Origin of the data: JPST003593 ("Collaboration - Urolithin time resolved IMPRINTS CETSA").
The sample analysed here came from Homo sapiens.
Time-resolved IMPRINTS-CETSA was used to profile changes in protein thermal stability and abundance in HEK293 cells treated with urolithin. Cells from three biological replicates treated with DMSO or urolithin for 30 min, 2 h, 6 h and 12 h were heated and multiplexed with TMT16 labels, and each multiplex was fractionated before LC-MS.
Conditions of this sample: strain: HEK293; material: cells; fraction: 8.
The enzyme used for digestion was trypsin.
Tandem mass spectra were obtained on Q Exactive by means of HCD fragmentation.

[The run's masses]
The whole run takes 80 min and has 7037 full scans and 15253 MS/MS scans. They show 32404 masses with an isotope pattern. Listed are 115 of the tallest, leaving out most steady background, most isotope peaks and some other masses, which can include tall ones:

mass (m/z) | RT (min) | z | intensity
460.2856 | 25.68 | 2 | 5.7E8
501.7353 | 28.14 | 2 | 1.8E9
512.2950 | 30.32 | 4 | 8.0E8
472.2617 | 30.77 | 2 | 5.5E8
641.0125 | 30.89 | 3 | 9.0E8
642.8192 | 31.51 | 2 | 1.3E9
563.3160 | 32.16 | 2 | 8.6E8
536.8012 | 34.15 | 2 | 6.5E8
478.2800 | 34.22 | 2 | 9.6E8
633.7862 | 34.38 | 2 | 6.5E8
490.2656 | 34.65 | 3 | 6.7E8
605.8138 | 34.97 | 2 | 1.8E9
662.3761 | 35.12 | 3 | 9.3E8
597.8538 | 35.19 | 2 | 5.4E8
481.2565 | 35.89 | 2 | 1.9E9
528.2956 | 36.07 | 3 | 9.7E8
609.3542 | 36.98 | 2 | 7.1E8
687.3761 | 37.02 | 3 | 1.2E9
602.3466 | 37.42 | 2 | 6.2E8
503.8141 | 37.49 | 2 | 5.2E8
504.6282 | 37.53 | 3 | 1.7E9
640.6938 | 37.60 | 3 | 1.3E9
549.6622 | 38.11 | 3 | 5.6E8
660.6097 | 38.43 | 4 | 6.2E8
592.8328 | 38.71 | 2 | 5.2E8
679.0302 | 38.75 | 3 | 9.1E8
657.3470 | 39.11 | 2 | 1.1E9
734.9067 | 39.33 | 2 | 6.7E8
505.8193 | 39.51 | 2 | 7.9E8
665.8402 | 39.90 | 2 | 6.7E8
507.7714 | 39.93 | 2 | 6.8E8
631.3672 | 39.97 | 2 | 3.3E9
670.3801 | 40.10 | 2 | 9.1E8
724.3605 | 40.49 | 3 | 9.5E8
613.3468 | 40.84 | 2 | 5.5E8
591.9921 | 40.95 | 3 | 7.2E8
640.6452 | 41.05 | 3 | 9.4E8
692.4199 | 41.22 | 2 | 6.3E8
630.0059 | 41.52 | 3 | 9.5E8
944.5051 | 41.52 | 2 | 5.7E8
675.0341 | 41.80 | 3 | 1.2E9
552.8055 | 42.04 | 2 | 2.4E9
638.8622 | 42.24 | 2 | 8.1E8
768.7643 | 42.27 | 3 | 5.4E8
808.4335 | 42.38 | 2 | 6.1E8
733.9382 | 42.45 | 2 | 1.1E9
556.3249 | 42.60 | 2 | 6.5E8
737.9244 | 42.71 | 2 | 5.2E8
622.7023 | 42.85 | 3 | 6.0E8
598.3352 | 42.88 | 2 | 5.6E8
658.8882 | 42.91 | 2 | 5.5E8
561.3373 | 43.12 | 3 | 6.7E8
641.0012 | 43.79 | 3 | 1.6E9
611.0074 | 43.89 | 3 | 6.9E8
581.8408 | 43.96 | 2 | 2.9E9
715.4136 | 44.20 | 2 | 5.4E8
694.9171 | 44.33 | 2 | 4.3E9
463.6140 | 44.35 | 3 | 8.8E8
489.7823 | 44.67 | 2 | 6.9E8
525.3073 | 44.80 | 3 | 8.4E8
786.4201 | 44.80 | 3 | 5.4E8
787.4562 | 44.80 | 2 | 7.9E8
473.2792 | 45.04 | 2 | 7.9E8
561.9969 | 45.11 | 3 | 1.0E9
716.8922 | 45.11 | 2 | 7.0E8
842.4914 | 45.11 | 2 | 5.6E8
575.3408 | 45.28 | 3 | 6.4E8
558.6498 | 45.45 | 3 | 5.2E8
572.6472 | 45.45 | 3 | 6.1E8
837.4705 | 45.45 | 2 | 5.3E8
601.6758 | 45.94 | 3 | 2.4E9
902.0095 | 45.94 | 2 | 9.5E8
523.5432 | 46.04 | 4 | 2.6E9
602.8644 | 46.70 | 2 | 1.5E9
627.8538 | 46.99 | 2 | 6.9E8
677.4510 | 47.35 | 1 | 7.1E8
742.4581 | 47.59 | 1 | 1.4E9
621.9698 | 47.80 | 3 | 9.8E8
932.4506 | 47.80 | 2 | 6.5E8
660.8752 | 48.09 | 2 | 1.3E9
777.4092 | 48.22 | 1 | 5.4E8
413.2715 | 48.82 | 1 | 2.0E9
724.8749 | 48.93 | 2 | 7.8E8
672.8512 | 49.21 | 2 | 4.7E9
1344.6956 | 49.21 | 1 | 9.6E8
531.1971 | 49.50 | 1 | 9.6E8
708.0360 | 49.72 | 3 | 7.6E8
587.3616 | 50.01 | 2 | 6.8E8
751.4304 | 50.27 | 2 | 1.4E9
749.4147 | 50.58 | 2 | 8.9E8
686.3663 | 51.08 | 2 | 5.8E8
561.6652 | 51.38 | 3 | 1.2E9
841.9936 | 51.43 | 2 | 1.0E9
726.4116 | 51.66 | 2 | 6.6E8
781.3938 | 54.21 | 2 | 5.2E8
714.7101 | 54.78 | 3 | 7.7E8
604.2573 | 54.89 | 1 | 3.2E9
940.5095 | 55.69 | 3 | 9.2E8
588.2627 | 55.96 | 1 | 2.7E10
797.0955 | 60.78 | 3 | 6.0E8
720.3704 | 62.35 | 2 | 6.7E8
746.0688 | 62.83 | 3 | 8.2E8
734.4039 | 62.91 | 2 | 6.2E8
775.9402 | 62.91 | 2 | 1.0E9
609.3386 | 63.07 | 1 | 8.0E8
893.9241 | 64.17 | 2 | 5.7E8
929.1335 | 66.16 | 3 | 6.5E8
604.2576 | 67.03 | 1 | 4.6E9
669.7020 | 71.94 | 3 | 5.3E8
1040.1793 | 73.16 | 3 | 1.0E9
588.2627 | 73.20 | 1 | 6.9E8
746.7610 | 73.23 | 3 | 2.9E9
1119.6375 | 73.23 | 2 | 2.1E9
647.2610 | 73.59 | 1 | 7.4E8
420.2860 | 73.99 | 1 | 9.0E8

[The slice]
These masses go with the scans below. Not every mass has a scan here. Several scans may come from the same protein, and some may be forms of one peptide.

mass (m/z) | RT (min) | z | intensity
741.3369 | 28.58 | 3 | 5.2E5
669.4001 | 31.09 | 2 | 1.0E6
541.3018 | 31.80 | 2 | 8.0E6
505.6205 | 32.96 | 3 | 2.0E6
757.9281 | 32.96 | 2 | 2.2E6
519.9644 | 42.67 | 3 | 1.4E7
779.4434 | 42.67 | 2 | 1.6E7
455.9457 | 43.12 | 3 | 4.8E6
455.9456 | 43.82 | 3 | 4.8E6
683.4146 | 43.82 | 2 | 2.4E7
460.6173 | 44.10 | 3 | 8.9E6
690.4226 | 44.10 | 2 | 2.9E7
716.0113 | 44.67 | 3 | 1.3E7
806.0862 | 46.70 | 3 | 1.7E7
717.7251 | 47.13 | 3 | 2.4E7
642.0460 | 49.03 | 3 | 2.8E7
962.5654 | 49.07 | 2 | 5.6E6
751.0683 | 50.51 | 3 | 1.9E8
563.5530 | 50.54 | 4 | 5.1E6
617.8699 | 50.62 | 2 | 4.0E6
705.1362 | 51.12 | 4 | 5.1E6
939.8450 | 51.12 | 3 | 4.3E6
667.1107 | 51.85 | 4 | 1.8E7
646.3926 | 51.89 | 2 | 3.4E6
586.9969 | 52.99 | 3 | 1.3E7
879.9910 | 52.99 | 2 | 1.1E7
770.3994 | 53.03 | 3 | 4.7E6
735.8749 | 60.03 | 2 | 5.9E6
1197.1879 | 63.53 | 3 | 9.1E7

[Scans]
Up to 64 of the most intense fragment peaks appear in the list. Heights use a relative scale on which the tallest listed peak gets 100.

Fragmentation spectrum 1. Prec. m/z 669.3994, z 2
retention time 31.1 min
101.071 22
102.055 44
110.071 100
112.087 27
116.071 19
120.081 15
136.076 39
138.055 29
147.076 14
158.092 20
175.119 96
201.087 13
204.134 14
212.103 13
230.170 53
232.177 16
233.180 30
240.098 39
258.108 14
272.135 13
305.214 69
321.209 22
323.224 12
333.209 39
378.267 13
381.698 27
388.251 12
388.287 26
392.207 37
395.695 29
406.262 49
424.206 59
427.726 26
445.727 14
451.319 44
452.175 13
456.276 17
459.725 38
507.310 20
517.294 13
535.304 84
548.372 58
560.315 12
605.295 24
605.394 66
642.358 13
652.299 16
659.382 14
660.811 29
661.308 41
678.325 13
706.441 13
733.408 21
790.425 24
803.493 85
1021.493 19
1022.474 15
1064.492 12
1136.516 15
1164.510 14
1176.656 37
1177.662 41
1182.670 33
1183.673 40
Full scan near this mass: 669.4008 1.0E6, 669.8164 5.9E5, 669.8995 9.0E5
Best candidate: (tmtpro)-TEPTGPK(tmtpro) - confident, 99%
Source protein: Nuclear mitotic apparatus protein 1 (NUMA1, Q14980)
Peak labels: immonium E (102.055) | tag ion (305.214) | a1 (378.267) | b1 (406.262) | y1 (451.319) | a2 (507.310) | b2-H2O (517.294) | b2 (535.304) | y2 (548.372) | y3 (605.394) | y4 (706.441) | b4 (733.408) | b5 (790.425) | y5 (803.493)

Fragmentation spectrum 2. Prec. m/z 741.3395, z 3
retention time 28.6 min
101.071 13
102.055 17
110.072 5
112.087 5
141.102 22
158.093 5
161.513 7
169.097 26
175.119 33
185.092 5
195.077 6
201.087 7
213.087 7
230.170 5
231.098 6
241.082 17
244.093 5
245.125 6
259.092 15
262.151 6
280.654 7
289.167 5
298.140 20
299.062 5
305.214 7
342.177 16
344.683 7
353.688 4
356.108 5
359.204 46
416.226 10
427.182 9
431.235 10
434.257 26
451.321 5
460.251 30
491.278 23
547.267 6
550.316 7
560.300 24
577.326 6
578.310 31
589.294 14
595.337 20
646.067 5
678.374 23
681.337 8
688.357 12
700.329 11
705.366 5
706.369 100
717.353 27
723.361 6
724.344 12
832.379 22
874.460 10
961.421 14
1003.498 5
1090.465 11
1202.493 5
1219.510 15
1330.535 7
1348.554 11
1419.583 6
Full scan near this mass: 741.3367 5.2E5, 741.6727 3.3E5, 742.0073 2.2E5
Best candidate: (tmtpro)-EGSQPAEEEEDQETPSR - confident, 99%
Source protein: Apoptotic chromatin condensation inducer in the nucleus (ACIN1, Q9UKV3)
Peak labels: immonium Q (101.071) | immonium E (102.055) | immonium R-NH3 (112.087) | int(PA-CO) (141.102) | y1-NH3 (158.093) | int(PA) (169.097) | y1 (175.119) | int(PS) (185.092) | int(AE) (201.087) | int(ET-H2O) (213.087) | int(ET) (231.098) | int(EE-H2O) (241.082) | int(DQ) (244.093) | y2-NH3 (245.125) | int(EE) (259.092) | y2 (262.151) | int(PAE) (298.140) | tag ion (305.214) | y3-NH3 (342.177) | y3 (359.204) | int(PAEE) (427.182) | b1 (434.257) | y4 (460.251) | b2 (491.278) | a3 (550.316) | b3-H2O (560.300) | b3 (578.310) | y5 (589.294) | a4 (678.374) | b4-H2O (688.357) | y6-NH3 (700.329) | b4 (706.369) | y6 (717.353) | y7 (832.379) | b6 (874.460) | y8 (961.421) | b7 (1003.498) | y9 (1090.465) | y10 (1219.510) | y11-H2O (1330.535) | y11 (1348.554) | y12 (1419.583)

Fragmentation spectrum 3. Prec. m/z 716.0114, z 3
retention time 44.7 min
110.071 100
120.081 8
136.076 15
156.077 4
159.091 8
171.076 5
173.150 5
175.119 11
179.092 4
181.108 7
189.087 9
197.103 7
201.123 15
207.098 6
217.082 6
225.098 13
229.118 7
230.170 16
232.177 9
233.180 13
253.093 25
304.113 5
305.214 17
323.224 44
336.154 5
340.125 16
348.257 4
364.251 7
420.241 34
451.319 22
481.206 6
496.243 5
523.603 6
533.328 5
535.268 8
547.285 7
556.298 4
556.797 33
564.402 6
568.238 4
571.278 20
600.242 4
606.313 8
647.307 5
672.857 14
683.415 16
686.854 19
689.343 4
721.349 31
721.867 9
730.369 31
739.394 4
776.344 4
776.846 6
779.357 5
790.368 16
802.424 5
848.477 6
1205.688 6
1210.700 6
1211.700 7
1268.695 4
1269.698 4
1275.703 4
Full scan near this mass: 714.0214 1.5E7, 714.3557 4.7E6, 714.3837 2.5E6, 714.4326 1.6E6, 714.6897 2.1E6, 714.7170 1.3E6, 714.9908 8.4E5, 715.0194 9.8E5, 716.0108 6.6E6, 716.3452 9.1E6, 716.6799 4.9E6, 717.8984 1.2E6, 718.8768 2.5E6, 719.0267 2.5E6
Best candidate: no confident match

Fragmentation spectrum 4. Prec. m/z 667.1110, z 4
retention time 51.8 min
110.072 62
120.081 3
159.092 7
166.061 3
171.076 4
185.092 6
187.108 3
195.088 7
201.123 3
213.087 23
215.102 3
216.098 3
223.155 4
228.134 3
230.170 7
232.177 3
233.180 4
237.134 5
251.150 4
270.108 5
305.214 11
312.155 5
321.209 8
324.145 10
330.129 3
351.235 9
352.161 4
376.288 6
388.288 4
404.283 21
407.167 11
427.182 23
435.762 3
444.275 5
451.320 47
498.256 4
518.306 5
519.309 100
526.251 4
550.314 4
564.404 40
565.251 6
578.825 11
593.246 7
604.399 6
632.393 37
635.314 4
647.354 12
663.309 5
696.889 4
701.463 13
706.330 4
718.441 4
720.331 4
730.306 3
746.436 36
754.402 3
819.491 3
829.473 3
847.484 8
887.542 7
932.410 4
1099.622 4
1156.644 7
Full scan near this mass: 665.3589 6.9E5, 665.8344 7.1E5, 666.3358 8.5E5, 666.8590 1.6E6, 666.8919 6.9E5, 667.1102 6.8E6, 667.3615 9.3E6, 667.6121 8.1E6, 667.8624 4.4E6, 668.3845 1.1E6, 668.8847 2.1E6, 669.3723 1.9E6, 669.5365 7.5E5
Best candidate: (tmtpro)-VDINTPDVDVHGPDWHLK(tmtpro) - confident, 99%
Source protein: Neuroblast differentiation-associated protein AHNAK (AHNAK, Q09666)
Peak labels: immonium H (110.072) | immonium W (159.092) | int(PD-CO) (185.092) | int(DV-CO) (187.108) | int(HG) (195.088) | int(PD) (213.087) | int(DV) (215.102) | int(NT) (216.098) | int(HL-CO) (223.155) | int(IN) (228.134) | int(VH) (237.134) | int(HL) (251.150) | int(GPD) (270.108) | tag ion (305.214) | int(PDV) (312.155) | int(WH) (324.145) | int(DVD) (330.129) | y3 2+ (351.235) | int(DVH) (352.161) | a1 (376.288) | b1 (404.283) | int(HGPD) (407.167) | int(PDVD) (427.182) | y4-NH3 2+ (435.762) | y4 2+ (444.275) | y1 (451.320) | b2 (519.309) | int(PDVDV) (526.251) | y6 2+ (550.314) | y2 (564.404) | y7 2+ (578.825) | a3 (604.399) | b3 (632.393) | y8 2+ (647.354) | int(PDVDVH) (663.309) | y9 2+ (696.889) | y3 (701.463) | a4 (718.441) | b4 (746.436) | y10 2+ (754.402) | a5 (819.491) | b5-H2O (829.473) | b5 (847.484) | y4 (887.542) | y6 (1099.622) | y7 (1156.644)

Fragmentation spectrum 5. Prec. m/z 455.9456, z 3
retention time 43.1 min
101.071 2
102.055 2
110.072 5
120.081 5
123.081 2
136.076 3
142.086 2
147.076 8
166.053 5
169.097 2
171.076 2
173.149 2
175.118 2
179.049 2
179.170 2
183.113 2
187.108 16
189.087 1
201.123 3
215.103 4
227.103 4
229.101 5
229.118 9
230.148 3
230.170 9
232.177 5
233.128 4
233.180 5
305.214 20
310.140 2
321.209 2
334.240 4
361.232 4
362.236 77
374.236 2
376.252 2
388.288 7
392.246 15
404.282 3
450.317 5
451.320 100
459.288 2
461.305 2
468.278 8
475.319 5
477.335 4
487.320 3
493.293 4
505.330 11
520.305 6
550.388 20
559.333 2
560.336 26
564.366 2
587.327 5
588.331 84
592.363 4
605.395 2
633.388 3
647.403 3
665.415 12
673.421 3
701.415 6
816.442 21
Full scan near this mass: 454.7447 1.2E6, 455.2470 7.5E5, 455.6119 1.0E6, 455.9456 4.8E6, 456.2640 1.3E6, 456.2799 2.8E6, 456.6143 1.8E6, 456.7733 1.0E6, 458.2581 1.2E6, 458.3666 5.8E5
Best candidate: (tmtpro)-GPEIDVK(tmtpro) - tentative, 50%; or (tmtpro)-GPELDVK(tmtpro) - tentative, 50%
Source protein: Neuroblast differentiation-associated protein AHNAK (AHNAK, Q09666)
Peak labels (best match): immonium E (102.055) | int(DV-CO) (187.108) | int(ID-CO) (201.123) | int(DV) (215.103) | int(PE) (227.103) | int(ID) (229.118) | tag ion (305.214) | a1 (334.240) | b1 (362.236) | y1 (451.320) | b2 (459.288) | y2 (550.388) | a3 (560.336) | b3 (588.331) | y3-H2O (647.403) | y3 (665.415) | a4 (673.421) | b4 (701.415) | b5 (816.442)

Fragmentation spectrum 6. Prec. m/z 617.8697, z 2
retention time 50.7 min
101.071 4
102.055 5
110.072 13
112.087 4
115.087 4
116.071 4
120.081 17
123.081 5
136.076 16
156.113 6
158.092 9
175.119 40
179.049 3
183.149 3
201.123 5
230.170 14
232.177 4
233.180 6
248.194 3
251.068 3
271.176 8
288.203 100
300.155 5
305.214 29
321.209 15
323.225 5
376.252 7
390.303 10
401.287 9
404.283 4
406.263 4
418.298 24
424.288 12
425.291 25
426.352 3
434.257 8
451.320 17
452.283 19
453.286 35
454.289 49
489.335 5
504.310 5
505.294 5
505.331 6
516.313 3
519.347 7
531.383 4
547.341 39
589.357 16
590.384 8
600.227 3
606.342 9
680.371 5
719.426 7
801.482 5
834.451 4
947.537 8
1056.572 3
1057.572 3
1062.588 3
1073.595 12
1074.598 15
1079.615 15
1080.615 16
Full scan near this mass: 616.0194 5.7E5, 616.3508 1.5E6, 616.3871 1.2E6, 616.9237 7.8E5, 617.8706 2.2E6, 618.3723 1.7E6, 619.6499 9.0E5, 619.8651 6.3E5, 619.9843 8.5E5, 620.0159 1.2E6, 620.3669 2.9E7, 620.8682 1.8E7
Best candidate: (tmtpro)-EATLLDLR - fairly confident, 95%
Source protein: Trafficking protein particle complex subunit 10 (TRAPPC10, P48553)
Peak labels: immonium E (102.055) | immonium R-NH3 (112.087) | y1-NH3 (158.092) | y1 (175.119) | y2-NH3 (271.176) | y2 (288.203) | tag ion (305.214) | a1 (406.263) | b1 (434.257) | b2 (505.294) | y4 (516.313) | b3 (606.342) | b4 (719.426) | y7 (801.482) | b6 (947.537)

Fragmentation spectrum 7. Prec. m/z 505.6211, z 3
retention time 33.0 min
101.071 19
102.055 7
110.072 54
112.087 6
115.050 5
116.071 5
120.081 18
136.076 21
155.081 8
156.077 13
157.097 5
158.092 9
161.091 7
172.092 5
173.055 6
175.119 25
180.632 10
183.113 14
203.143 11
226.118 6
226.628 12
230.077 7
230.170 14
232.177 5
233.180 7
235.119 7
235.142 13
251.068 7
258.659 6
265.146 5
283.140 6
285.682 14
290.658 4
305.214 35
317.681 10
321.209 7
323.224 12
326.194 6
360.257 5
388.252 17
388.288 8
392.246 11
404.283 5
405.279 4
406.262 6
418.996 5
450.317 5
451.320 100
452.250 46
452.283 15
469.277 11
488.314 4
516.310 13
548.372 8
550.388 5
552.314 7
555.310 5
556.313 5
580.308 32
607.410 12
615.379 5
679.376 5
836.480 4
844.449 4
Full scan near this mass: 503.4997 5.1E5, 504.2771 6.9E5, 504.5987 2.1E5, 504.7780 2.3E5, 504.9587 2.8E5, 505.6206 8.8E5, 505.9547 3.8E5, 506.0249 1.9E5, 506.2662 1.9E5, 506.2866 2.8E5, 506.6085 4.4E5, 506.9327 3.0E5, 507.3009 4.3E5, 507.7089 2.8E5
Best candidate: (tmtpro)-M(ox)QVGGDGVK(tmtpro) - confident, 99%
Source protein: Neuroblast differentiation-associated protein AHNAK (AHNAK, Q09666)
Peak labels: immonium Q (101.071) | int(GGD) (230.077) | tag ion (305.214) | y1 (451.320) | b1 (452.250) | b2-CH4SO (516.310) | y2 (550.388) | a2 (552.314) | b2 (580.308) | y3 (607.410) | b3-CH4SO (615.379) | b3 (679.376) | y6 (836.480) | b6-CH4SO (844.449)

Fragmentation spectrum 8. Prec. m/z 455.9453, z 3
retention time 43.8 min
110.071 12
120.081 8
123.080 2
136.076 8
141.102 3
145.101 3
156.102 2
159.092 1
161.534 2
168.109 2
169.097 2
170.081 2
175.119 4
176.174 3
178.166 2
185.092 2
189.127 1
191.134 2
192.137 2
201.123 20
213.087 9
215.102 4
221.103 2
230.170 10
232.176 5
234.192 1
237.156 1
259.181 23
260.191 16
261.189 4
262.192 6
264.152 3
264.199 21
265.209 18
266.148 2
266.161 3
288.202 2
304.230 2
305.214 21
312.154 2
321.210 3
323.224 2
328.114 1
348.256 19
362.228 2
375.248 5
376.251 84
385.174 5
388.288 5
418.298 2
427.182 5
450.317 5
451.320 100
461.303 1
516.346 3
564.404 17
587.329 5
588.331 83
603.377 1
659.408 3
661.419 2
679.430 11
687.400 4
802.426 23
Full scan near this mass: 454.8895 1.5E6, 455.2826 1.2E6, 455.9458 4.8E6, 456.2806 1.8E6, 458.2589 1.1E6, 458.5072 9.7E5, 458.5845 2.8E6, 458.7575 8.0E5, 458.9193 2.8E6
Best candidate: (tmtpro)-APDVDIK(tmtpro) - fairly confident, 95%
Source protein: Neuroblast differentiation-associated protein AHNAK (AHNAK, Q09666)
Peak labels: int(PD-CO) (185.092) | int(PD) (213.087) | int(DV) (215.102) | tag ion (305.214) | int(PDV) (312.154) | a1 (348.256) | b1 (376.251) | int(PDVD) (427.182) | y1 (451.320) | y2 (564.404) | b3 (588.331) | a4 (659.408) | y3-H2O (661.419) | y3 (679.430) | b4 (687.400) | b5 (802.426)

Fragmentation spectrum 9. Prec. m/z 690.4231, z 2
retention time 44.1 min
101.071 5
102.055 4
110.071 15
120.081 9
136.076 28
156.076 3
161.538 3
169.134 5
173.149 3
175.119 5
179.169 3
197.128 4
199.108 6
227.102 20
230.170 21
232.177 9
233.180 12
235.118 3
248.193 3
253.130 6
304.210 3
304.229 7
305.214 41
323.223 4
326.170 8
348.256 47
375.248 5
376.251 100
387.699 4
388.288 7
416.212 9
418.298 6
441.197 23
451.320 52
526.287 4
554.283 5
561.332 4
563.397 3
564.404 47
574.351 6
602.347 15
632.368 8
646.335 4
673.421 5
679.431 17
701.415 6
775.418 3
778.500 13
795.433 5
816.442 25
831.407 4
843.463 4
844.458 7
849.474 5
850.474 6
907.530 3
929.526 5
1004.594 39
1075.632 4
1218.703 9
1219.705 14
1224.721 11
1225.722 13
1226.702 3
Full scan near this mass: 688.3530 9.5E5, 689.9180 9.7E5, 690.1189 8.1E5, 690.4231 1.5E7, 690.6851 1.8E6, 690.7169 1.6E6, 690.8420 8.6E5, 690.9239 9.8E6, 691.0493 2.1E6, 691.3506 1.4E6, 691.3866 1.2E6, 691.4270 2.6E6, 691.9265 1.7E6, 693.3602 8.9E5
Best candidate: (tmtpro)-APEVDIK(tmtpro) - confident, 99%
Source protein: Neuroblast differentiation-associated protein AHNAK (AHNAK, Q09666)
Peak labels: immonium E (102.055) | int(PE-CO) (199.108) | int(PE) (227.102) | tag ion (305.214) | int(PEV) (326.170) | a1 (348.256) | b1 (376.251) | int(PEVD) (441.197) | y1 (451.320) | int(PEVDI) (554.283) | y2 (564.404) | a3 (574.351) | b3 (602.347) | a4 (673.421) | y3 (679.431) | b4 (701.415) | y4 (778.500) | b5 (816.442) | b6 (929.526) | y6 (1004.594)

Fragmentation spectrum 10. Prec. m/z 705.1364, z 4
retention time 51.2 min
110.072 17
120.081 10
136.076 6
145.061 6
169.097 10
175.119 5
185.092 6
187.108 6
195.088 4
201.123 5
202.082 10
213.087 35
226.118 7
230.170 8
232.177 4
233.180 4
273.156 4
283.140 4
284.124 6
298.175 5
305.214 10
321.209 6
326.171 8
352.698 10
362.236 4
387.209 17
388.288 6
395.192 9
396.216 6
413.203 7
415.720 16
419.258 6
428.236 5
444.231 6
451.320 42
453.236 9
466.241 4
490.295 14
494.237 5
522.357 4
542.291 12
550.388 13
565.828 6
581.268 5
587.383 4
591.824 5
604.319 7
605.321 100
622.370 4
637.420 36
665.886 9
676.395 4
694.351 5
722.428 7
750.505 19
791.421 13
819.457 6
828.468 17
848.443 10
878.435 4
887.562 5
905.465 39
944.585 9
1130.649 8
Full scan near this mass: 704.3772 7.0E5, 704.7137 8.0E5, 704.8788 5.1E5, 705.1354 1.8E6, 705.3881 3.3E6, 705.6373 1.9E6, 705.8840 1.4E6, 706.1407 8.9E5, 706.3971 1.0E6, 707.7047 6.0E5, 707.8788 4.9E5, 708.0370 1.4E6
Best candidate: (tmtpro)-GGADVSGGVSAPDISLGEGHLSVK(tmtpro) - confident, 99%
Source protein: Neuroblast differentiation-associated protein AHNAK (AHNAK, Q09666)
Peak labels: immonium H (110.072) | int(SG) (145.061) | int(AP) (169.097) | int(PD-CO) (185.092) | int(VS) (187.108) | int(GH) (195.088) | int(IS) (201.123) | int(SGG) (202.082) | int(PD) (213.087) | int(APD) (284.124) | tag ion (305.214) | int(PDI) (326.171) | b1 (362.236) | int(PDIS) (413.203) | b2 (419.258) | y1 (451.320) | b3 (490.295) | y2 (550.388) | y8 2+ (565.828) | b4 (605.321) | y9 2+ (622.370) | y3 (637.420) | y10 2+ (665.886) | y11 2+ (722.428) | y4 (750.505) | b6 (791.421) | y13-H2O 2+ (819.457) | y13 2+ (828.468) | b7 (848.443) | y5 (887.562) | b8 (905.465) | y6 (944.585) | y8 (1130.649)

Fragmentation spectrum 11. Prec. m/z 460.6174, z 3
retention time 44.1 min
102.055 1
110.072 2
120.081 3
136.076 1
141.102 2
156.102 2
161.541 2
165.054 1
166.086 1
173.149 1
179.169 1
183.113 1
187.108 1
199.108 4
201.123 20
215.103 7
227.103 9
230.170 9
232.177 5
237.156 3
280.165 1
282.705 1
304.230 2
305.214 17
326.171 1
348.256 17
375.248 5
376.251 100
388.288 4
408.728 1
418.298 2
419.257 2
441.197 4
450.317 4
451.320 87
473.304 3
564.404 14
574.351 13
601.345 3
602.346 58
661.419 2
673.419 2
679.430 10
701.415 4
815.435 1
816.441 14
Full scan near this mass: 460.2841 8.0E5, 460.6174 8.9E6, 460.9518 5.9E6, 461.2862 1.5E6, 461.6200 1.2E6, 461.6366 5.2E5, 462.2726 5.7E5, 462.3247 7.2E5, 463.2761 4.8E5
The same neutral mass as scan 9, in a different charge state and at about the same time. The peaks in common include scan 9's b1, b3, b4, b5, y1, y2 and y3.
Best candidate: (tmtpro)-APEVDIK(tmtpro) - confident, 99%
Source protein: Neuroblast differentiation-associated protein AHNAK (AHNAK, Q09666)
Peak labels: immonium E (102.055) | int(VD-CO) (187.108) | int(PE-CO) (199.108) | int(VD) (215.103) | int(PE) (227.103) | y2 2+ (282.705) | tag ion (305.214) | int(PEV) (326.171) | a1 (348.256) | b1 (376.251) | int(PEVD) (441.197) | y1 (451.320) | b2 (473.304) | y2 (564.404) | a3 (574.351) | b3 (602.346) | y3-H2O (661.419) | a4 (673.419) | y3 (679.430) | b4 (701.415) | b5 (816.441)

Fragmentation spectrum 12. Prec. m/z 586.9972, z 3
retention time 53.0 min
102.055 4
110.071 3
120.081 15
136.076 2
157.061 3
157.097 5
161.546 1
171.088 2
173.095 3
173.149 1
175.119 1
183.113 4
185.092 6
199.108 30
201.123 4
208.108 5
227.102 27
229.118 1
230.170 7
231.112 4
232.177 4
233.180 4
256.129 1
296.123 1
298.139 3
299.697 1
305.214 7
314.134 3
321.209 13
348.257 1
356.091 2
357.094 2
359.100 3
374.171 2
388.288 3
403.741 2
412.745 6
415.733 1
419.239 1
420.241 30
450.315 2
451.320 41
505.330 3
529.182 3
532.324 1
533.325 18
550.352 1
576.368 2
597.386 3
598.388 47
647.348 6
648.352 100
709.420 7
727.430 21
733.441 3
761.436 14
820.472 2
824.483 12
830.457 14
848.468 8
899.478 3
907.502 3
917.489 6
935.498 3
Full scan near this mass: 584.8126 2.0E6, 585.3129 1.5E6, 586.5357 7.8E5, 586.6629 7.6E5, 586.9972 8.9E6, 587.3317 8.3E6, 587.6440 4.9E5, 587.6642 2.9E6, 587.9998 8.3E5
Best candidate: (tmtpro)-DIDISSPEFK(tmtpro) - confident, 99%
Source protein: Neuroblast differentiation-associated protein AHNAK (AHNAK, Q09666)
Peak labels: immonium E (102.055) | immonium F (120.081) | int(SP-CO) (157.097) | int(IS-H2O) (183.113) | int(SP) (185.092) | int(PE-CO) (199.108) | int(IS) (201.123) | int(PE) (227.102) | int(ID) (229.118) | int(SPE-H2O) (296.123) | y2 2+ (299.697) | tag ion (305.214) | int(SPE) (314.134) | int(PEF) (374.171) | y4-H2O 2+ (403.741) | y4 2+ (412.745) | b1 (420.241) | y1 (451.320) | a2 (505.330) | b2 (533.325) | y2 (598.388) | b3 (648.352) | y3-H2O (709.420) | y3 (727.430) | a4 (733.441) | b4 (761.436) | a5 (820.472) | y4 (824.483) | b5-H2O (830.457) | b5 (848.468) | a6 (907.502) | b6-H2O (917.489) | b6 (935.498)

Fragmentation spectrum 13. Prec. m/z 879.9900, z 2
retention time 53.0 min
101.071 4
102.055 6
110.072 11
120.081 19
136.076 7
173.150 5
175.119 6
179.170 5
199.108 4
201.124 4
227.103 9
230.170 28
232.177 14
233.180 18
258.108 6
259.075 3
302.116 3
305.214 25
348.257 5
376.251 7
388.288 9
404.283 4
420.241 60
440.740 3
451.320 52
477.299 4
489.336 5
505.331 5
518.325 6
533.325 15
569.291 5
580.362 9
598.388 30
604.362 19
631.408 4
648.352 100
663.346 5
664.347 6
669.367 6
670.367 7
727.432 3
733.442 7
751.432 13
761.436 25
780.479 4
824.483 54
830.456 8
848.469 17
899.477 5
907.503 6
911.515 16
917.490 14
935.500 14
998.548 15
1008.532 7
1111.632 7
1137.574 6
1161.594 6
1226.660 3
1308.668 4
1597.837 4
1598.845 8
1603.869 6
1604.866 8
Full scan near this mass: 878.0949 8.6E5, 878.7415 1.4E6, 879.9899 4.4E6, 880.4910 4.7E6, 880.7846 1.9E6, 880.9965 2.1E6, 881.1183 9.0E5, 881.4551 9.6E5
The same neutral mass as scan 12, in a different charge state and at about the same time. Recurring here: scan 12's b3, b4, b5, b6, y1, y2, y3 and y4.
Best candidate: (tmtpro)-DIDISSPEFK(tmtpro) - confident, 99%
Source protein: Neuroblast differentiation-associated protein AHNAK (AHNAK, Q09666)
Peak labels: immonium E (102.055) | immonium F (120.081) | int(PE-CO) (199.108) | int(IS) (201.124) | int(PE) (227.103) | tag ion (305.214) | b1 (420.241) | y1 (451.320) | a2 (505.331) | b2 (533.325) | y2 (598.388) | b3 (648.352) | y3 (727.432) | a4 (733.442) | b4 (761.436) | y4 (824.483) | b5-H2O (830.456) | b5 (848.469) | a6 (907.503) | y5 (911.515) | b6-H2O (917.490) | b6 (935.500) | y6 (998.548) | y7 (1111.632) | b8 (1161.594) | y8 (1226.660) | b9 (1308.668)

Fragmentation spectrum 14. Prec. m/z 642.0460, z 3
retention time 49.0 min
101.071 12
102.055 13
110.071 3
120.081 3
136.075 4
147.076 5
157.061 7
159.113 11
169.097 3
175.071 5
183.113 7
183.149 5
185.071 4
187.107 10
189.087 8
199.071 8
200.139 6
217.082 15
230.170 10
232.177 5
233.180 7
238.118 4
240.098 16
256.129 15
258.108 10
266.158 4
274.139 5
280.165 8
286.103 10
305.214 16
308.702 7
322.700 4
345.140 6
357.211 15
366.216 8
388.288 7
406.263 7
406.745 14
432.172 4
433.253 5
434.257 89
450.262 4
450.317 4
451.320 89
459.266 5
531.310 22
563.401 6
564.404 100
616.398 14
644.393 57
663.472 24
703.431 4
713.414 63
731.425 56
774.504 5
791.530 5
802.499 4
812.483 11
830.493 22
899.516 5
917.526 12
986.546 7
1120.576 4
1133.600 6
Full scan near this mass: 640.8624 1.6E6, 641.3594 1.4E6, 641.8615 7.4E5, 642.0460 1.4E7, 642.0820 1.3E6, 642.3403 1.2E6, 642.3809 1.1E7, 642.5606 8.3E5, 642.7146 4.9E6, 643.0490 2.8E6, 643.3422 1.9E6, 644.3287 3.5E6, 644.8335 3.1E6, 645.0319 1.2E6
Best candidate: (tmtpro)-EPISVSSEQVLK(tmtpro) - confident, 99%
Source protein: Carbonic anhydrase 2 (CA2, P00918)
Peak labels: immonium Q (101.071) | immonium E (102.055) | int(SS-CO) (147.076) | int(SS-H2O) (157.061) | int(SV-CO) (159.113) | int(SV-H2O) (169.097) | int(SS) (175.071) | int(SV) (187.107) | int(SE-CO) (189.087) | int(SE-H2O) (199.071) | int(SE) (217.082) | int(EQ-H2O) (240.098) | int(SVS-H2O) (256.129) | int(EQ) (258.108) | int(SVS) (274.139) | tag ion (305.214) | int(SEQ) (345.140) | a1 (406.263) | int(SSEQ) (432.172) | b1 (434.257) | y1 (451.320) | b2 (531.310) | y2 (564.404) | a3 (616.398) | b3 (644.393) | y3 (663.472) | a4 (703.431) | b4-H2O (713.414) | b4 (731.425) | y4-NH3 (774.504) | y4 (791.530) | a5 (802.499) | b5-H2O (812.483) | b5 (830.493) | b6-H2O (899.516) | b6 (917.526) | b7-H2O (986.546) | b8 (1133.600)

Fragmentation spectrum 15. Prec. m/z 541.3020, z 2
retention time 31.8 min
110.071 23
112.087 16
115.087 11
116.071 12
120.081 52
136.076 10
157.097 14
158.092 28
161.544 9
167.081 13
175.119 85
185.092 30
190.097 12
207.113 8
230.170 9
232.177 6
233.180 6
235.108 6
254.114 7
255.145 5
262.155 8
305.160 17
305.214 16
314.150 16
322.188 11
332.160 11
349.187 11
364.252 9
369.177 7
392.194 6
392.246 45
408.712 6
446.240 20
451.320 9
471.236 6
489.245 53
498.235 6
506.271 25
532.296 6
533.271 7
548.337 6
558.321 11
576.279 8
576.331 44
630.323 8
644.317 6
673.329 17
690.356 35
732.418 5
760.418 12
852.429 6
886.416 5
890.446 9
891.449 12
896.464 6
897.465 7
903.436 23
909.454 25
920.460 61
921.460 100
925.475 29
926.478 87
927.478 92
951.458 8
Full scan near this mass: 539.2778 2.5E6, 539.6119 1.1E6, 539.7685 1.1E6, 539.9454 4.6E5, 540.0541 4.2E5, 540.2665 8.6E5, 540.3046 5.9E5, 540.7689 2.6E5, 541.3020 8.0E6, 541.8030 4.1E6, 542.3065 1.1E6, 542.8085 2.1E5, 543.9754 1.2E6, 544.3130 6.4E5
Best candidate: (tmtpro)-SPSPSFR - tentative, 45%; or other - tentative, 55%
Source protein: Choline-phosphate cytidylyltransferase A (PCYT1A, P49585), if the peptide is right
Peak labels: immonium R-NH3 (112.087) | immonium F (120.081) | y1-NH3 (158.092) | y1 (175.119) | y2-NH3 (305.160) | tag ion (305.214) | int(PSF-H2O) (314.150) | y2 (322.188) | int(PSF) (332.160) | a1 (364.252) | int(PSPS) (369.177) | y3-NH3 (392.194) | b1 (392.246) | y4-NH3 (489.245) | y4 (506.271) | precursor-H2O 2+ (532.296) | a3 (548.337) | b3-H2O (558.321) | y5-NH3 (576.279) | b3 (576.331) | y6-NH3 (673.329) | y6 (690.356) | a5 (732.418) | b5 (760.418)

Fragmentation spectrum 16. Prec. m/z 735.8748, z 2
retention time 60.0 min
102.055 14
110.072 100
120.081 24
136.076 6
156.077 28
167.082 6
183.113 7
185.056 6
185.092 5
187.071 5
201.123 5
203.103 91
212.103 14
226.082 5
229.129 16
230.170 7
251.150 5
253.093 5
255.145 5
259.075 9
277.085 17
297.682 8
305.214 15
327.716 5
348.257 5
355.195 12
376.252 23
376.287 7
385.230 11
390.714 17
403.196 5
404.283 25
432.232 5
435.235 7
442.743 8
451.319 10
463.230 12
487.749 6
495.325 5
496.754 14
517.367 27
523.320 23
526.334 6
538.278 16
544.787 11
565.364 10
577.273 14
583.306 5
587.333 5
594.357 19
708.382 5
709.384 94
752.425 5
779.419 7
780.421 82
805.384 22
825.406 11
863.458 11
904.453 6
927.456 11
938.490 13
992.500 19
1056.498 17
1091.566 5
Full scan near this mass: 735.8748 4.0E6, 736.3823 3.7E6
Best candidate: (tmtpro)-AFADAM(ox)EVIPS - confident, 99%
Source protein: T-complex protein 1 subunit delta (CCT4, P50991)
Peak labels: immonium E (102.055) | immonium F (120.081) | y2-H2O (185.092) | y2 (203.103) | tag ion (305.214) | a1 (348.257) | b1 (376.252) | a2 (495.325) | b2 (523.320) | b3 (594.357) | b4 (709.384) | a5 (752.425) | b5 (780.421) | b6-CH4SO (863.458) | b6 (927.456) | b7-CH4SO (992.500) | b7 (1056.498) | b8-CH4SO (1091.566)

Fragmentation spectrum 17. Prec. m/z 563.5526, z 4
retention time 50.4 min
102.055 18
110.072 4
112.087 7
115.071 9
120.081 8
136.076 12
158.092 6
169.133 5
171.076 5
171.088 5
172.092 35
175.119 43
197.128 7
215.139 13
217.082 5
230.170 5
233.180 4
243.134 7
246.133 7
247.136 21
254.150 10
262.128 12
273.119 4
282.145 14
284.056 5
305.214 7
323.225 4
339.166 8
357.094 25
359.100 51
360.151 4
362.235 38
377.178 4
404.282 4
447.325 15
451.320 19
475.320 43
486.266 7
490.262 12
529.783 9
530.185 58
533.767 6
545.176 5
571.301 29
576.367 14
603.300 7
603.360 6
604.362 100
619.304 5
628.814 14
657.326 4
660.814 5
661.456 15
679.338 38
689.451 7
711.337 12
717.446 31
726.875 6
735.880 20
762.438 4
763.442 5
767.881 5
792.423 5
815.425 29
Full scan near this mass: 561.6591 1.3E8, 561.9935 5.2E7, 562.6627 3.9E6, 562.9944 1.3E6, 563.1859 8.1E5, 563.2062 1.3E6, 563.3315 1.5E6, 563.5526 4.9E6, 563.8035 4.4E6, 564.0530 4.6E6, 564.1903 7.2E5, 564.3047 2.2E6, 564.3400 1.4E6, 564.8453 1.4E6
Best candidate: (tmtpro)-GIEILTDM(ox)SRPVELSDR - confident, 99%
Source protein: T-complex protein 1 subunit delta (CCT4, P50991)
Peak labels: immonium E (102.055) | immonium R-NH3 (112.087) | y1-NH3 (158.092) | int(PV-CO) (169.133) | y1 (175.119) | int(PV) (197.128) | int(LT) (215.139) | int(TD) (217.082) | int(IE) (243.134) | y2-NH3 (273.119) | tag ion (305.214) | y3-NH3 (360.151) | b1 (362.235) | y3 (377.178) | a2 (447.325) | b2 (475.320) | y8 2+ (486.266) | y4 (490.262) | y9 2+ (529.783) | y10-CH4SO 2+ (571.301) | a3 (576.367) | y10 2+ (603.300) | b3 (604.362) | y5 (619.304) | y11-CH4SO 2+ (628.814) | y11 2+ (660.814) | y12-CH4SO 2+ (679.338) | a4 (689.451) | y12 2+ (711.337) | b4 (717.446) | y13-CH4SO 2+ (735.880) | y13 2+ (767.881) | y7 (815.425)

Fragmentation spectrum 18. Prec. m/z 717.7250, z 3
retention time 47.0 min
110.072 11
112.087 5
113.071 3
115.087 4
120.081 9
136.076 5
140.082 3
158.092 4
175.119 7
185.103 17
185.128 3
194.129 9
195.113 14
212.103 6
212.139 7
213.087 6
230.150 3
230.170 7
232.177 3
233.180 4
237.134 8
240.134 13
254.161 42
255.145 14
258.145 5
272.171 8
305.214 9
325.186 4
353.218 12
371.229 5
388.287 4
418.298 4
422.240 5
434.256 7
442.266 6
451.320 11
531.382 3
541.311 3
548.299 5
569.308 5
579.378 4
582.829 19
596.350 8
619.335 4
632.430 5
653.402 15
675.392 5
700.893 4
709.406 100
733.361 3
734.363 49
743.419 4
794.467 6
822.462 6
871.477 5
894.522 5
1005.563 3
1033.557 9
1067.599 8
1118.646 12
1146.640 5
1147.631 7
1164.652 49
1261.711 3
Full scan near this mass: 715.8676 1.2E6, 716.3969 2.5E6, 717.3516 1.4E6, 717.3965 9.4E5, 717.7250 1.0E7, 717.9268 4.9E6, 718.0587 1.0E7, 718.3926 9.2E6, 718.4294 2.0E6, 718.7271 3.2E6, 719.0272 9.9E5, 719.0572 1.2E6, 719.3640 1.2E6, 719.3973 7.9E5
Best candidate: (tmtpro)-ENADPRPPVQFPNLPR - confident, 99%
Source protein: Protein DDI1 homolog 2 (DDI2, Q5TDH0)
Peak labels: immonium R-NH3 (112.087) | immonium F (120.081) | y1-NH3 (158.092) | y1 (175.119) | int(PP) (195.113) | int(PN) (212.103) | int(DP) (213.087) | y2-H2O (254.161) | y2-NH3 (255.145) | y2 (272.171) | tag ion (305.214) | int(PVQ) (325.186) | int(PPVQ) (422.240) | b1 (434.256) | b2 (548.299) | int(PPVQF) (569.308) | y10 2+ (582.829) | y5 (596.350) | b3 (619.335) | int(PRPPVQ) (675.392) | y12-NH3 2+ (700.893) | y12 2+ (709.406) | b4 (734.363) | y6 (743.419) | y7 (871.477) | y9 (1067.599) | y10-NH3 (1147.631) | y10 (1164.652)

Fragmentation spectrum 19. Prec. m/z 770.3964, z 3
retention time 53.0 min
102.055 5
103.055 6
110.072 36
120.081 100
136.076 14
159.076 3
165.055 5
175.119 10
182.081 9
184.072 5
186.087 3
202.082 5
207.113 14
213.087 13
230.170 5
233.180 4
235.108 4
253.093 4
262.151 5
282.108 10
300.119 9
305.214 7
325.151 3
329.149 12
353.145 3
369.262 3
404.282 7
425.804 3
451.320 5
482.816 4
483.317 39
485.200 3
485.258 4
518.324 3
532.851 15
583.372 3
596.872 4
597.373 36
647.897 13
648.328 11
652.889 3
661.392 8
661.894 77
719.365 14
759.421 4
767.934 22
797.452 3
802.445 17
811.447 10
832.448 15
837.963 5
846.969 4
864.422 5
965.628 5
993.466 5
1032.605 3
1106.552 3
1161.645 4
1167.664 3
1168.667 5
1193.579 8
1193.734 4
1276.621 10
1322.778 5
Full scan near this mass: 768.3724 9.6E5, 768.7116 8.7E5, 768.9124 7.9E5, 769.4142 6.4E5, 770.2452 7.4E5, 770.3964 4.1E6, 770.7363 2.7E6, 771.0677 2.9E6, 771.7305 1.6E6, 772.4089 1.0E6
Best candidate: (tmtpro)-K(tmtpro)LDVEEPDSANSSFY - confident, 99%
Source protein: Nuclear mitotic apparatus protein 1 (NUMA1, Q14980)
Peak labels: immonium E (102.055) | immonium F (120.081) | immonium Y (136.076) | int(SA) (159.076) | y1 (182.081) | int(NS-H2O) (184.072) | int(AN) (186.087) | int(NS) (202.082) | int(SF-CO) (207.113) | int(PD) (213.087) | int(SF) (235.108) | int(PDS-H2O) (282.108) | int(PDS) (300.119) | tag ion (305.214) | y2 (329.149) | b1 2+ (369.262) | b2 2+ (425.804) | b3 2+ (483.317) | y4-H2O (485.200) | b4 2+ (532.851) | b5 2+ (597.373) | b6-H2O 2+ (652.889) | b6 2+ (661.894) | b8-NH3 2+ (759.421) | b8 2+ (767.934) | b9-H2O 2+ (802.445) | b9 2+ (811.447) | b10-H2O 2+ (837.963) | b10 2+ (846.969) | b3 (965.628) | b5 (1193.734) | b6 (1322.778)

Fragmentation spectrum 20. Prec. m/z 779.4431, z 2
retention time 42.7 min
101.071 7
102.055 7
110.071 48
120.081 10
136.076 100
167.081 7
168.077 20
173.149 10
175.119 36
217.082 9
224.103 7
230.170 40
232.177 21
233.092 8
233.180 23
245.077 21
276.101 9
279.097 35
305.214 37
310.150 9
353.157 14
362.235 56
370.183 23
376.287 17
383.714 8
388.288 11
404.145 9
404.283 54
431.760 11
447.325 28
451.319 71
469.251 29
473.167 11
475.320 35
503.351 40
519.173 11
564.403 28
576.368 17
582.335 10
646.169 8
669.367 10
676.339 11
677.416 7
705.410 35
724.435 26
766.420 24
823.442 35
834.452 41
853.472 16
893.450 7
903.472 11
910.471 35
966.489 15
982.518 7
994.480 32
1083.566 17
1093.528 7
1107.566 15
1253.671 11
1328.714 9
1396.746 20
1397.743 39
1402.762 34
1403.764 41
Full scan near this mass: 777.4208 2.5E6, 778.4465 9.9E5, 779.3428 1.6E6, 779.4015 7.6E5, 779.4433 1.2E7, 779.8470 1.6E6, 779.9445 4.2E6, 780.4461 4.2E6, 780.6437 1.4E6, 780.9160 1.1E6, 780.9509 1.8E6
Best candidate: (tmtpro)-GITEEC(cam)LK(tmtpro) - confident, 99%
Source protein: Apoptotic chromatin condensation inducer in the nucleus (ACIN1, Q9UKV3)
Peak labels: immonium E (102.055) | tag ion (305.214) | b1 (362.235) | a2 (447.325) | y1 (451.319) | b2 (475.320) | y2 (564.403) | b3 (576.368) | a4 (677.416) | b4 (705.410) | y3 (724.435) | b5 (834.452) | y4 (853.472) | a6 (966.489) | y5 (982.518) | b6 (994.480) | y6 (1083.566) | b7 (1107.566)

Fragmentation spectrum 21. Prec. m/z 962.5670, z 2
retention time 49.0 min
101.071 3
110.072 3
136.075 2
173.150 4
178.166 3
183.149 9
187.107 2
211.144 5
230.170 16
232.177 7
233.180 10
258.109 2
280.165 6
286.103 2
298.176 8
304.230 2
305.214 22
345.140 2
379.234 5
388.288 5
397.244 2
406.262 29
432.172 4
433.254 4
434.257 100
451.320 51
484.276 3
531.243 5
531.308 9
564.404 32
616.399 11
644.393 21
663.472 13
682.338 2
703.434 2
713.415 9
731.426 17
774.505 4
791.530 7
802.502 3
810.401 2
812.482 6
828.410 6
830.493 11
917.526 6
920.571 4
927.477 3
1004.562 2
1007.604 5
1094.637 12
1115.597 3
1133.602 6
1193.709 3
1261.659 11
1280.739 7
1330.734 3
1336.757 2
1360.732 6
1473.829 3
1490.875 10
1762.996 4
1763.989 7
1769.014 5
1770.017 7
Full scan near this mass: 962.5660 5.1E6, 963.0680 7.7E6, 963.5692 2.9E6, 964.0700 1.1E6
Same neutral mass as scan 14, in a different charge state and at about the same time. Recurring here: scan 14's b4, b5, b6, b8, y1, y2, y3 and y4.
Best candidate: (tmtpro)-EPISVSSEQVLK(tmtpro) - confident, 99%
Source protein: Carbonic anhydrase 2 (CA2, P00918)
Peak labels: immonium Q (101.071) | int(PI-CO) (183.149) | int(SV) (187.107) | int(PI) (211.144) | int(EQ) (258.109) | int(PIS-H2O) (280.165) | int(PIS) (298.176) | tag ion (305.214) | int(SEQ) (345.140) | int(PISV) (397.244) | a1 (406.262) | int(SSEQ) (432.172) | b1 (434.257) | y1 (451.320) | int(PISVS) (484.276) | b2 (531.308) | y2 (564.404) | a3 (616.399) | b3 (644.393) | y3 (663.472) | a4 (703.434) | b4-H2O (713.415) | b4 (731.426) | y4-NH3 (774.505) | y4 (791.530) | a5 (802.502) | b5-H2O (812.482) | b5 (830.493) | b6 (917.526) | y5 (920.571) | b7 (1004.562) | y6 (1007.604) | y7 (1094.637) | b8-H2O (1115.597) | b8 (1133.602) | y8 (1193.709) | b9 (1261.659) | y9 (1280.739) | b10 (1360.732) | y11 (1490.875)

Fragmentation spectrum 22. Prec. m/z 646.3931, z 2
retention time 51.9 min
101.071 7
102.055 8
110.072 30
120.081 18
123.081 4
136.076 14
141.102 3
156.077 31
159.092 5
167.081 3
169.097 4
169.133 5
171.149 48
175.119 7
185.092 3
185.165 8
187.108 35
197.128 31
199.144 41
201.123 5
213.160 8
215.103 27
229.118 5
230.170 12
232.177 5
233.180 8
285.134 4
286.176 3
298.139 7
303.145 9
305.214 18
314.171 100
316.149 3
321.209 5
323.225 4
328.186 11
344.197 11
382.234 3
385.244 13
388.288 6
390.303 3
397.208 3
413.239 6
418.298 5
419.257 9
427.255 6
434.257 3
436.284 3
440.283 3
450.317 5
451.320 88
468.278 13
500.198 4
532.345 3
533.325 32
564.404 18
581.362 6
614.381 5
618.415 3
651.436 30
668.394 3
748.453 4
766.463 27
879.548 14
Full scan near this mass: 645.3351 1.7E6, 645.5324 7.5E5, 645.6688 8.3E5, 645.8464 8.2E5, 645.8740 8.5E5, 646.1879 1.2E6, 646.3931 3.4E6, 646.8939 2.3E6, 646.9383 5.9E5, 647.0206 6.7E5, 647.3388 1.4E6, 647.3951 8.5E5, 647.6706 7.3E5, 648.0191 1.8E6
Best candidate: VVDVLDSIK(tmtpro) - confident, 99%
Source protein: Carbonic anhydrase 2 (CA2, P00918)
Peak labels: a2 (171.149) | int(VL-CO) (185.165) | int(VD-CO) (187.108) | b2 (199.144) | int(SI) (201.123) | int(VL) (213.160) | int(VD) (215.103) | int(LD) (229.118) | a3 (286.176) | int(LDS-H2O) (298.139) | tag ion (305.214) | b3 (314.171) | int(LDS) (316.149) | int(DVL) (328.186) | a4 (385.244) | b4 (413.239) | int(VDVL) (427.255) | y1 (451.320) | y2 (564.404) | y3 (651.436) | y4-H2O (748.453) | y4 (766.463) | y5 (879.548)

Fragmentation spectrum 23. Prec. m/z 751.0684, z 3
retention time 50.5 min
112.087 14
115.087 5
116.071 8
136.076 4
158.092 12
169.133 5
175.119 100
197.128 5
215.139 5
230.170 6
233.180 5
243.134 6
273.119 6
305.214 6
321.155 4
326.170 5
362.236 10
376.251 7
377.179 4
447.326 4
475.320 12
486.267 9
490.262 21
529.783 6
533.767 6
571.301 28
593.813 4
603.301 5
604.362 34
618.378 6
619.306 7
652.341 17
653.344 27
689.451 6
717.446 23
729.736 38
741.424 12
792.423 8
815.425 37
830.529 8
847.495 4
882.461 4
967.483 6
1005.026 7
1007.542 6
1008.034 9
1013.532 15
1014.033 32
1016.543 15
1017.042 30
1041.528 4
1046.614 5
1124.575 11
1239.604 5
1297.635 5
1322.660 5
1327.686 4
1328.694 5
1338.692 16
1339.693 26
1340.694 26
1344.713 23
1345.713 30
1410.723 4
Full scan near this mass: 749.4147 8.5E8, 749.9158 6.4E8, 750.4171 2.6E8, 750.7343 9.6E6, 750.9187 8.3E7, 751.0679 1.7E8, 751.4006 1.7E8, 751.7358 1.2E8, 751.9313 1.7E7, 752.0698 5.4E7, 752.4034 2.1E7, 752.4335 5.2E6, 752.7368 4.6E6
The same neutral mass as scan 17, at another charge and at about the same time. The peaks in common include scan 17's y1, y3, y4, y5, y7, y8 2+, y9 2+ and y10 2+.
Best candidate: (tmtpro)-GIEILTDM(ox)SRPVELSDR - confident, 99%
Source protein: T-complex protein 1 subunit delta (CCT4, P50991)
Peak labels: immonium R-NH3 (112.087) | y1-NH3 (158.092) | y1 (175.119) | y2-NH3 (273.119) | tag ion (305.214) | int(PVE) (326.170) | b1 (362.236) | y3 (377.179) | a2 (447.326) | b2 (475.320) | y8 2+ (486.267) | y4 (490.262) | y9 2+ (529.783) | y10-CH4SO 2+ (571.301) | y10 2+ (603.301) | b3 (604.362) | y5 (619.306) | a4 (689.451) | b4 (717.446) | precursor-CH4SO 3+ (729.736) | y7 (815.425) | b5 (830.529) | y9-NH3 (1041.528) | b7 (1046.614)

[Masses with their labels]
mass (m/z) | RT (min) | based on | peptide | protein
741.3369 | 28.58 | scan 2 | (tmtpro)-EGSQPAEEEEDQETPSR | ACIN1
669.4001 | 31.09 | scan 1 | (tmtpro)-TEPTGPK(tmtpro) | NUMA1
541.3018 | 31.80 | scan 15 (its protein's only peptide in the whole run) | (tmtpro)-SPSPSFR (only a guess) | PCYT1A, if the peptide is right (rests on one peptide)
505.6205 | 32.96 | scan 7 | (tmtpro)-M(ox)QVGGDGVK(tmtpro) | AHNAK
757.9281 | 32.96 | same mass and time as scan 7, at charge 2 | (tmtpro)-M(ox)QVGGDGVK(tmtpro) | AHNAK
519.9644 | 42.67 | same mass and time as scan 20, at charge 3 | (tmtpro)-GITEEC(cam)LK(tmtpro) | ACIN1
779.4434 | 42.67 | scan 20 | (tmtpro)-GITEEC(cam)LK(tmtpro) | ACIN1
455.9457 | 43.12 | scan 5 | (tmtpro)-GPEIDVK(tmtpro) (I or L uncertain) | AHNAK
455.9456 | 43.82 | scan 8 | (tmtpro)-APDVDIK(tmtpro) | AHNAK
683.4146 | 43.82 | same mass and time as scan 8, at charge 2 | (tmtpro)-APDVDIK(tmtpro) | AHNAK
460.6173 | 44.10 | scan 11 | (tmtpro)-APEVDIK(tmtpro) | AHNAK
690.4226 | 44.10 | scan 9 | (tmtpro)-APEVDIK(tmtpro) | AHNAK
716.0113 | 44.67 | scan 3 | not assigned | -
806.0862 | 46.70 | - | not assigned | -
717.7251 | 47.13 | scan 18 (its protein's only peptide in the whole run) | (tmtpro)-ENADPRPPVQFPNLPR | DDI2 (rests on one peptide)
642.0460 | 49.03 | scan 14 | (tmtpro)-EPISVSSEQVLK(tmtpro) | CA2
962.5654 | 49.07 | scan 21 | (tmtpro)-EPISVSSEQVLK(tmtpro) | CA2
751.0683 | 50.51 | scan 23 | (tmtpro)-GIEILTDM(ox)SRPVELSDR | CCT4
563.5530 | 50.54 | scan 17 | (tmtpro)-GIEILTDM(ox)SRPVELSDR | CCT4
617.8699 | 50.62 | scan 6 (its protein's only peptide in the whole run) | (tmtpro)-EATLLDLR | TRAPPC10 (rests on one peptide)
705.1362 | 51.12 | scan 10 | (tmtpro)-GGADVSGGVSAPDISLGEGHLSVK(tmtpro) | AHNAK
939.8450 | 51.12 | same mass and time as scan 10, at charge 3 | (tmtpro)-GGADVSGGVSAPDISLGEGHLSVK(tmtpro) | AHNAK
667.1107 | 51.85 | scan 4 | (tmtpro)-VDINTPDVDVHGPDWHLK(tmtpro) | AHNAK
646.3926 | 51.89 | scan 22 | VVDVLDSIK(tmtpro) | CA2
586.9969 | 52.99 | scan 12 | (tmtpro)-DIDISSPEFK(tmtpro) | AHNAK
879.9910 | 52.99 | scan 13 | (tmtpro)-DIDISSPEFK(tmtpro) | AHNAK
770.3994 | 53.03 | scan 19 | (tmtpro)-K(tmtpro)LDVEEPDSANSSFY | NUMA1
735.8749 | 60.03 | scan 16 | (tmtpro)-AFADAM(ox)EVIPS | CCT4
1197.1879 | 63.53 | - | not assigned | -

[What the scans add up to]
- Scans 1 and 19: 2 peptides of Nuclear mitotic apparatus protein 1 (NUMA1, Q14980). These scans cover residues 1115-1121 and 1822-1836 of its 2115 residues.
- Scans 2 and 20: 2 peptides of Apoptotic chromatin condensation inducer in the nucleus (ACIN1, Q9UKV3). These scans cover residues 241-257 and 541-548 of its 1341 residues.
- Scans 4, 5, 7, 8, 9, 10, 11, 12 and 13: 7 peptides of Neuroblast differentiation-associated protein AHNAK (AHNAK, Q09666). These scans cover residues 172-181, 1482-1488, 1610-1616, 4032-4038, 4762-4779, 5338-5346 and 5568-5591 of its 5890 residues.
- Scans 14, 21 and 22: 2 peptides of Carbonic anhydrase 2 (CA2, P00918). These scans cover residues 159-167 and 213-224 of its 260 residues.
- Scans 16, 17 and 23: 2 peptides of T-complex protein 1 subunit delta (CCT4, P50991). These scans cover residues 144-160 and 453-463 of its 539 residues.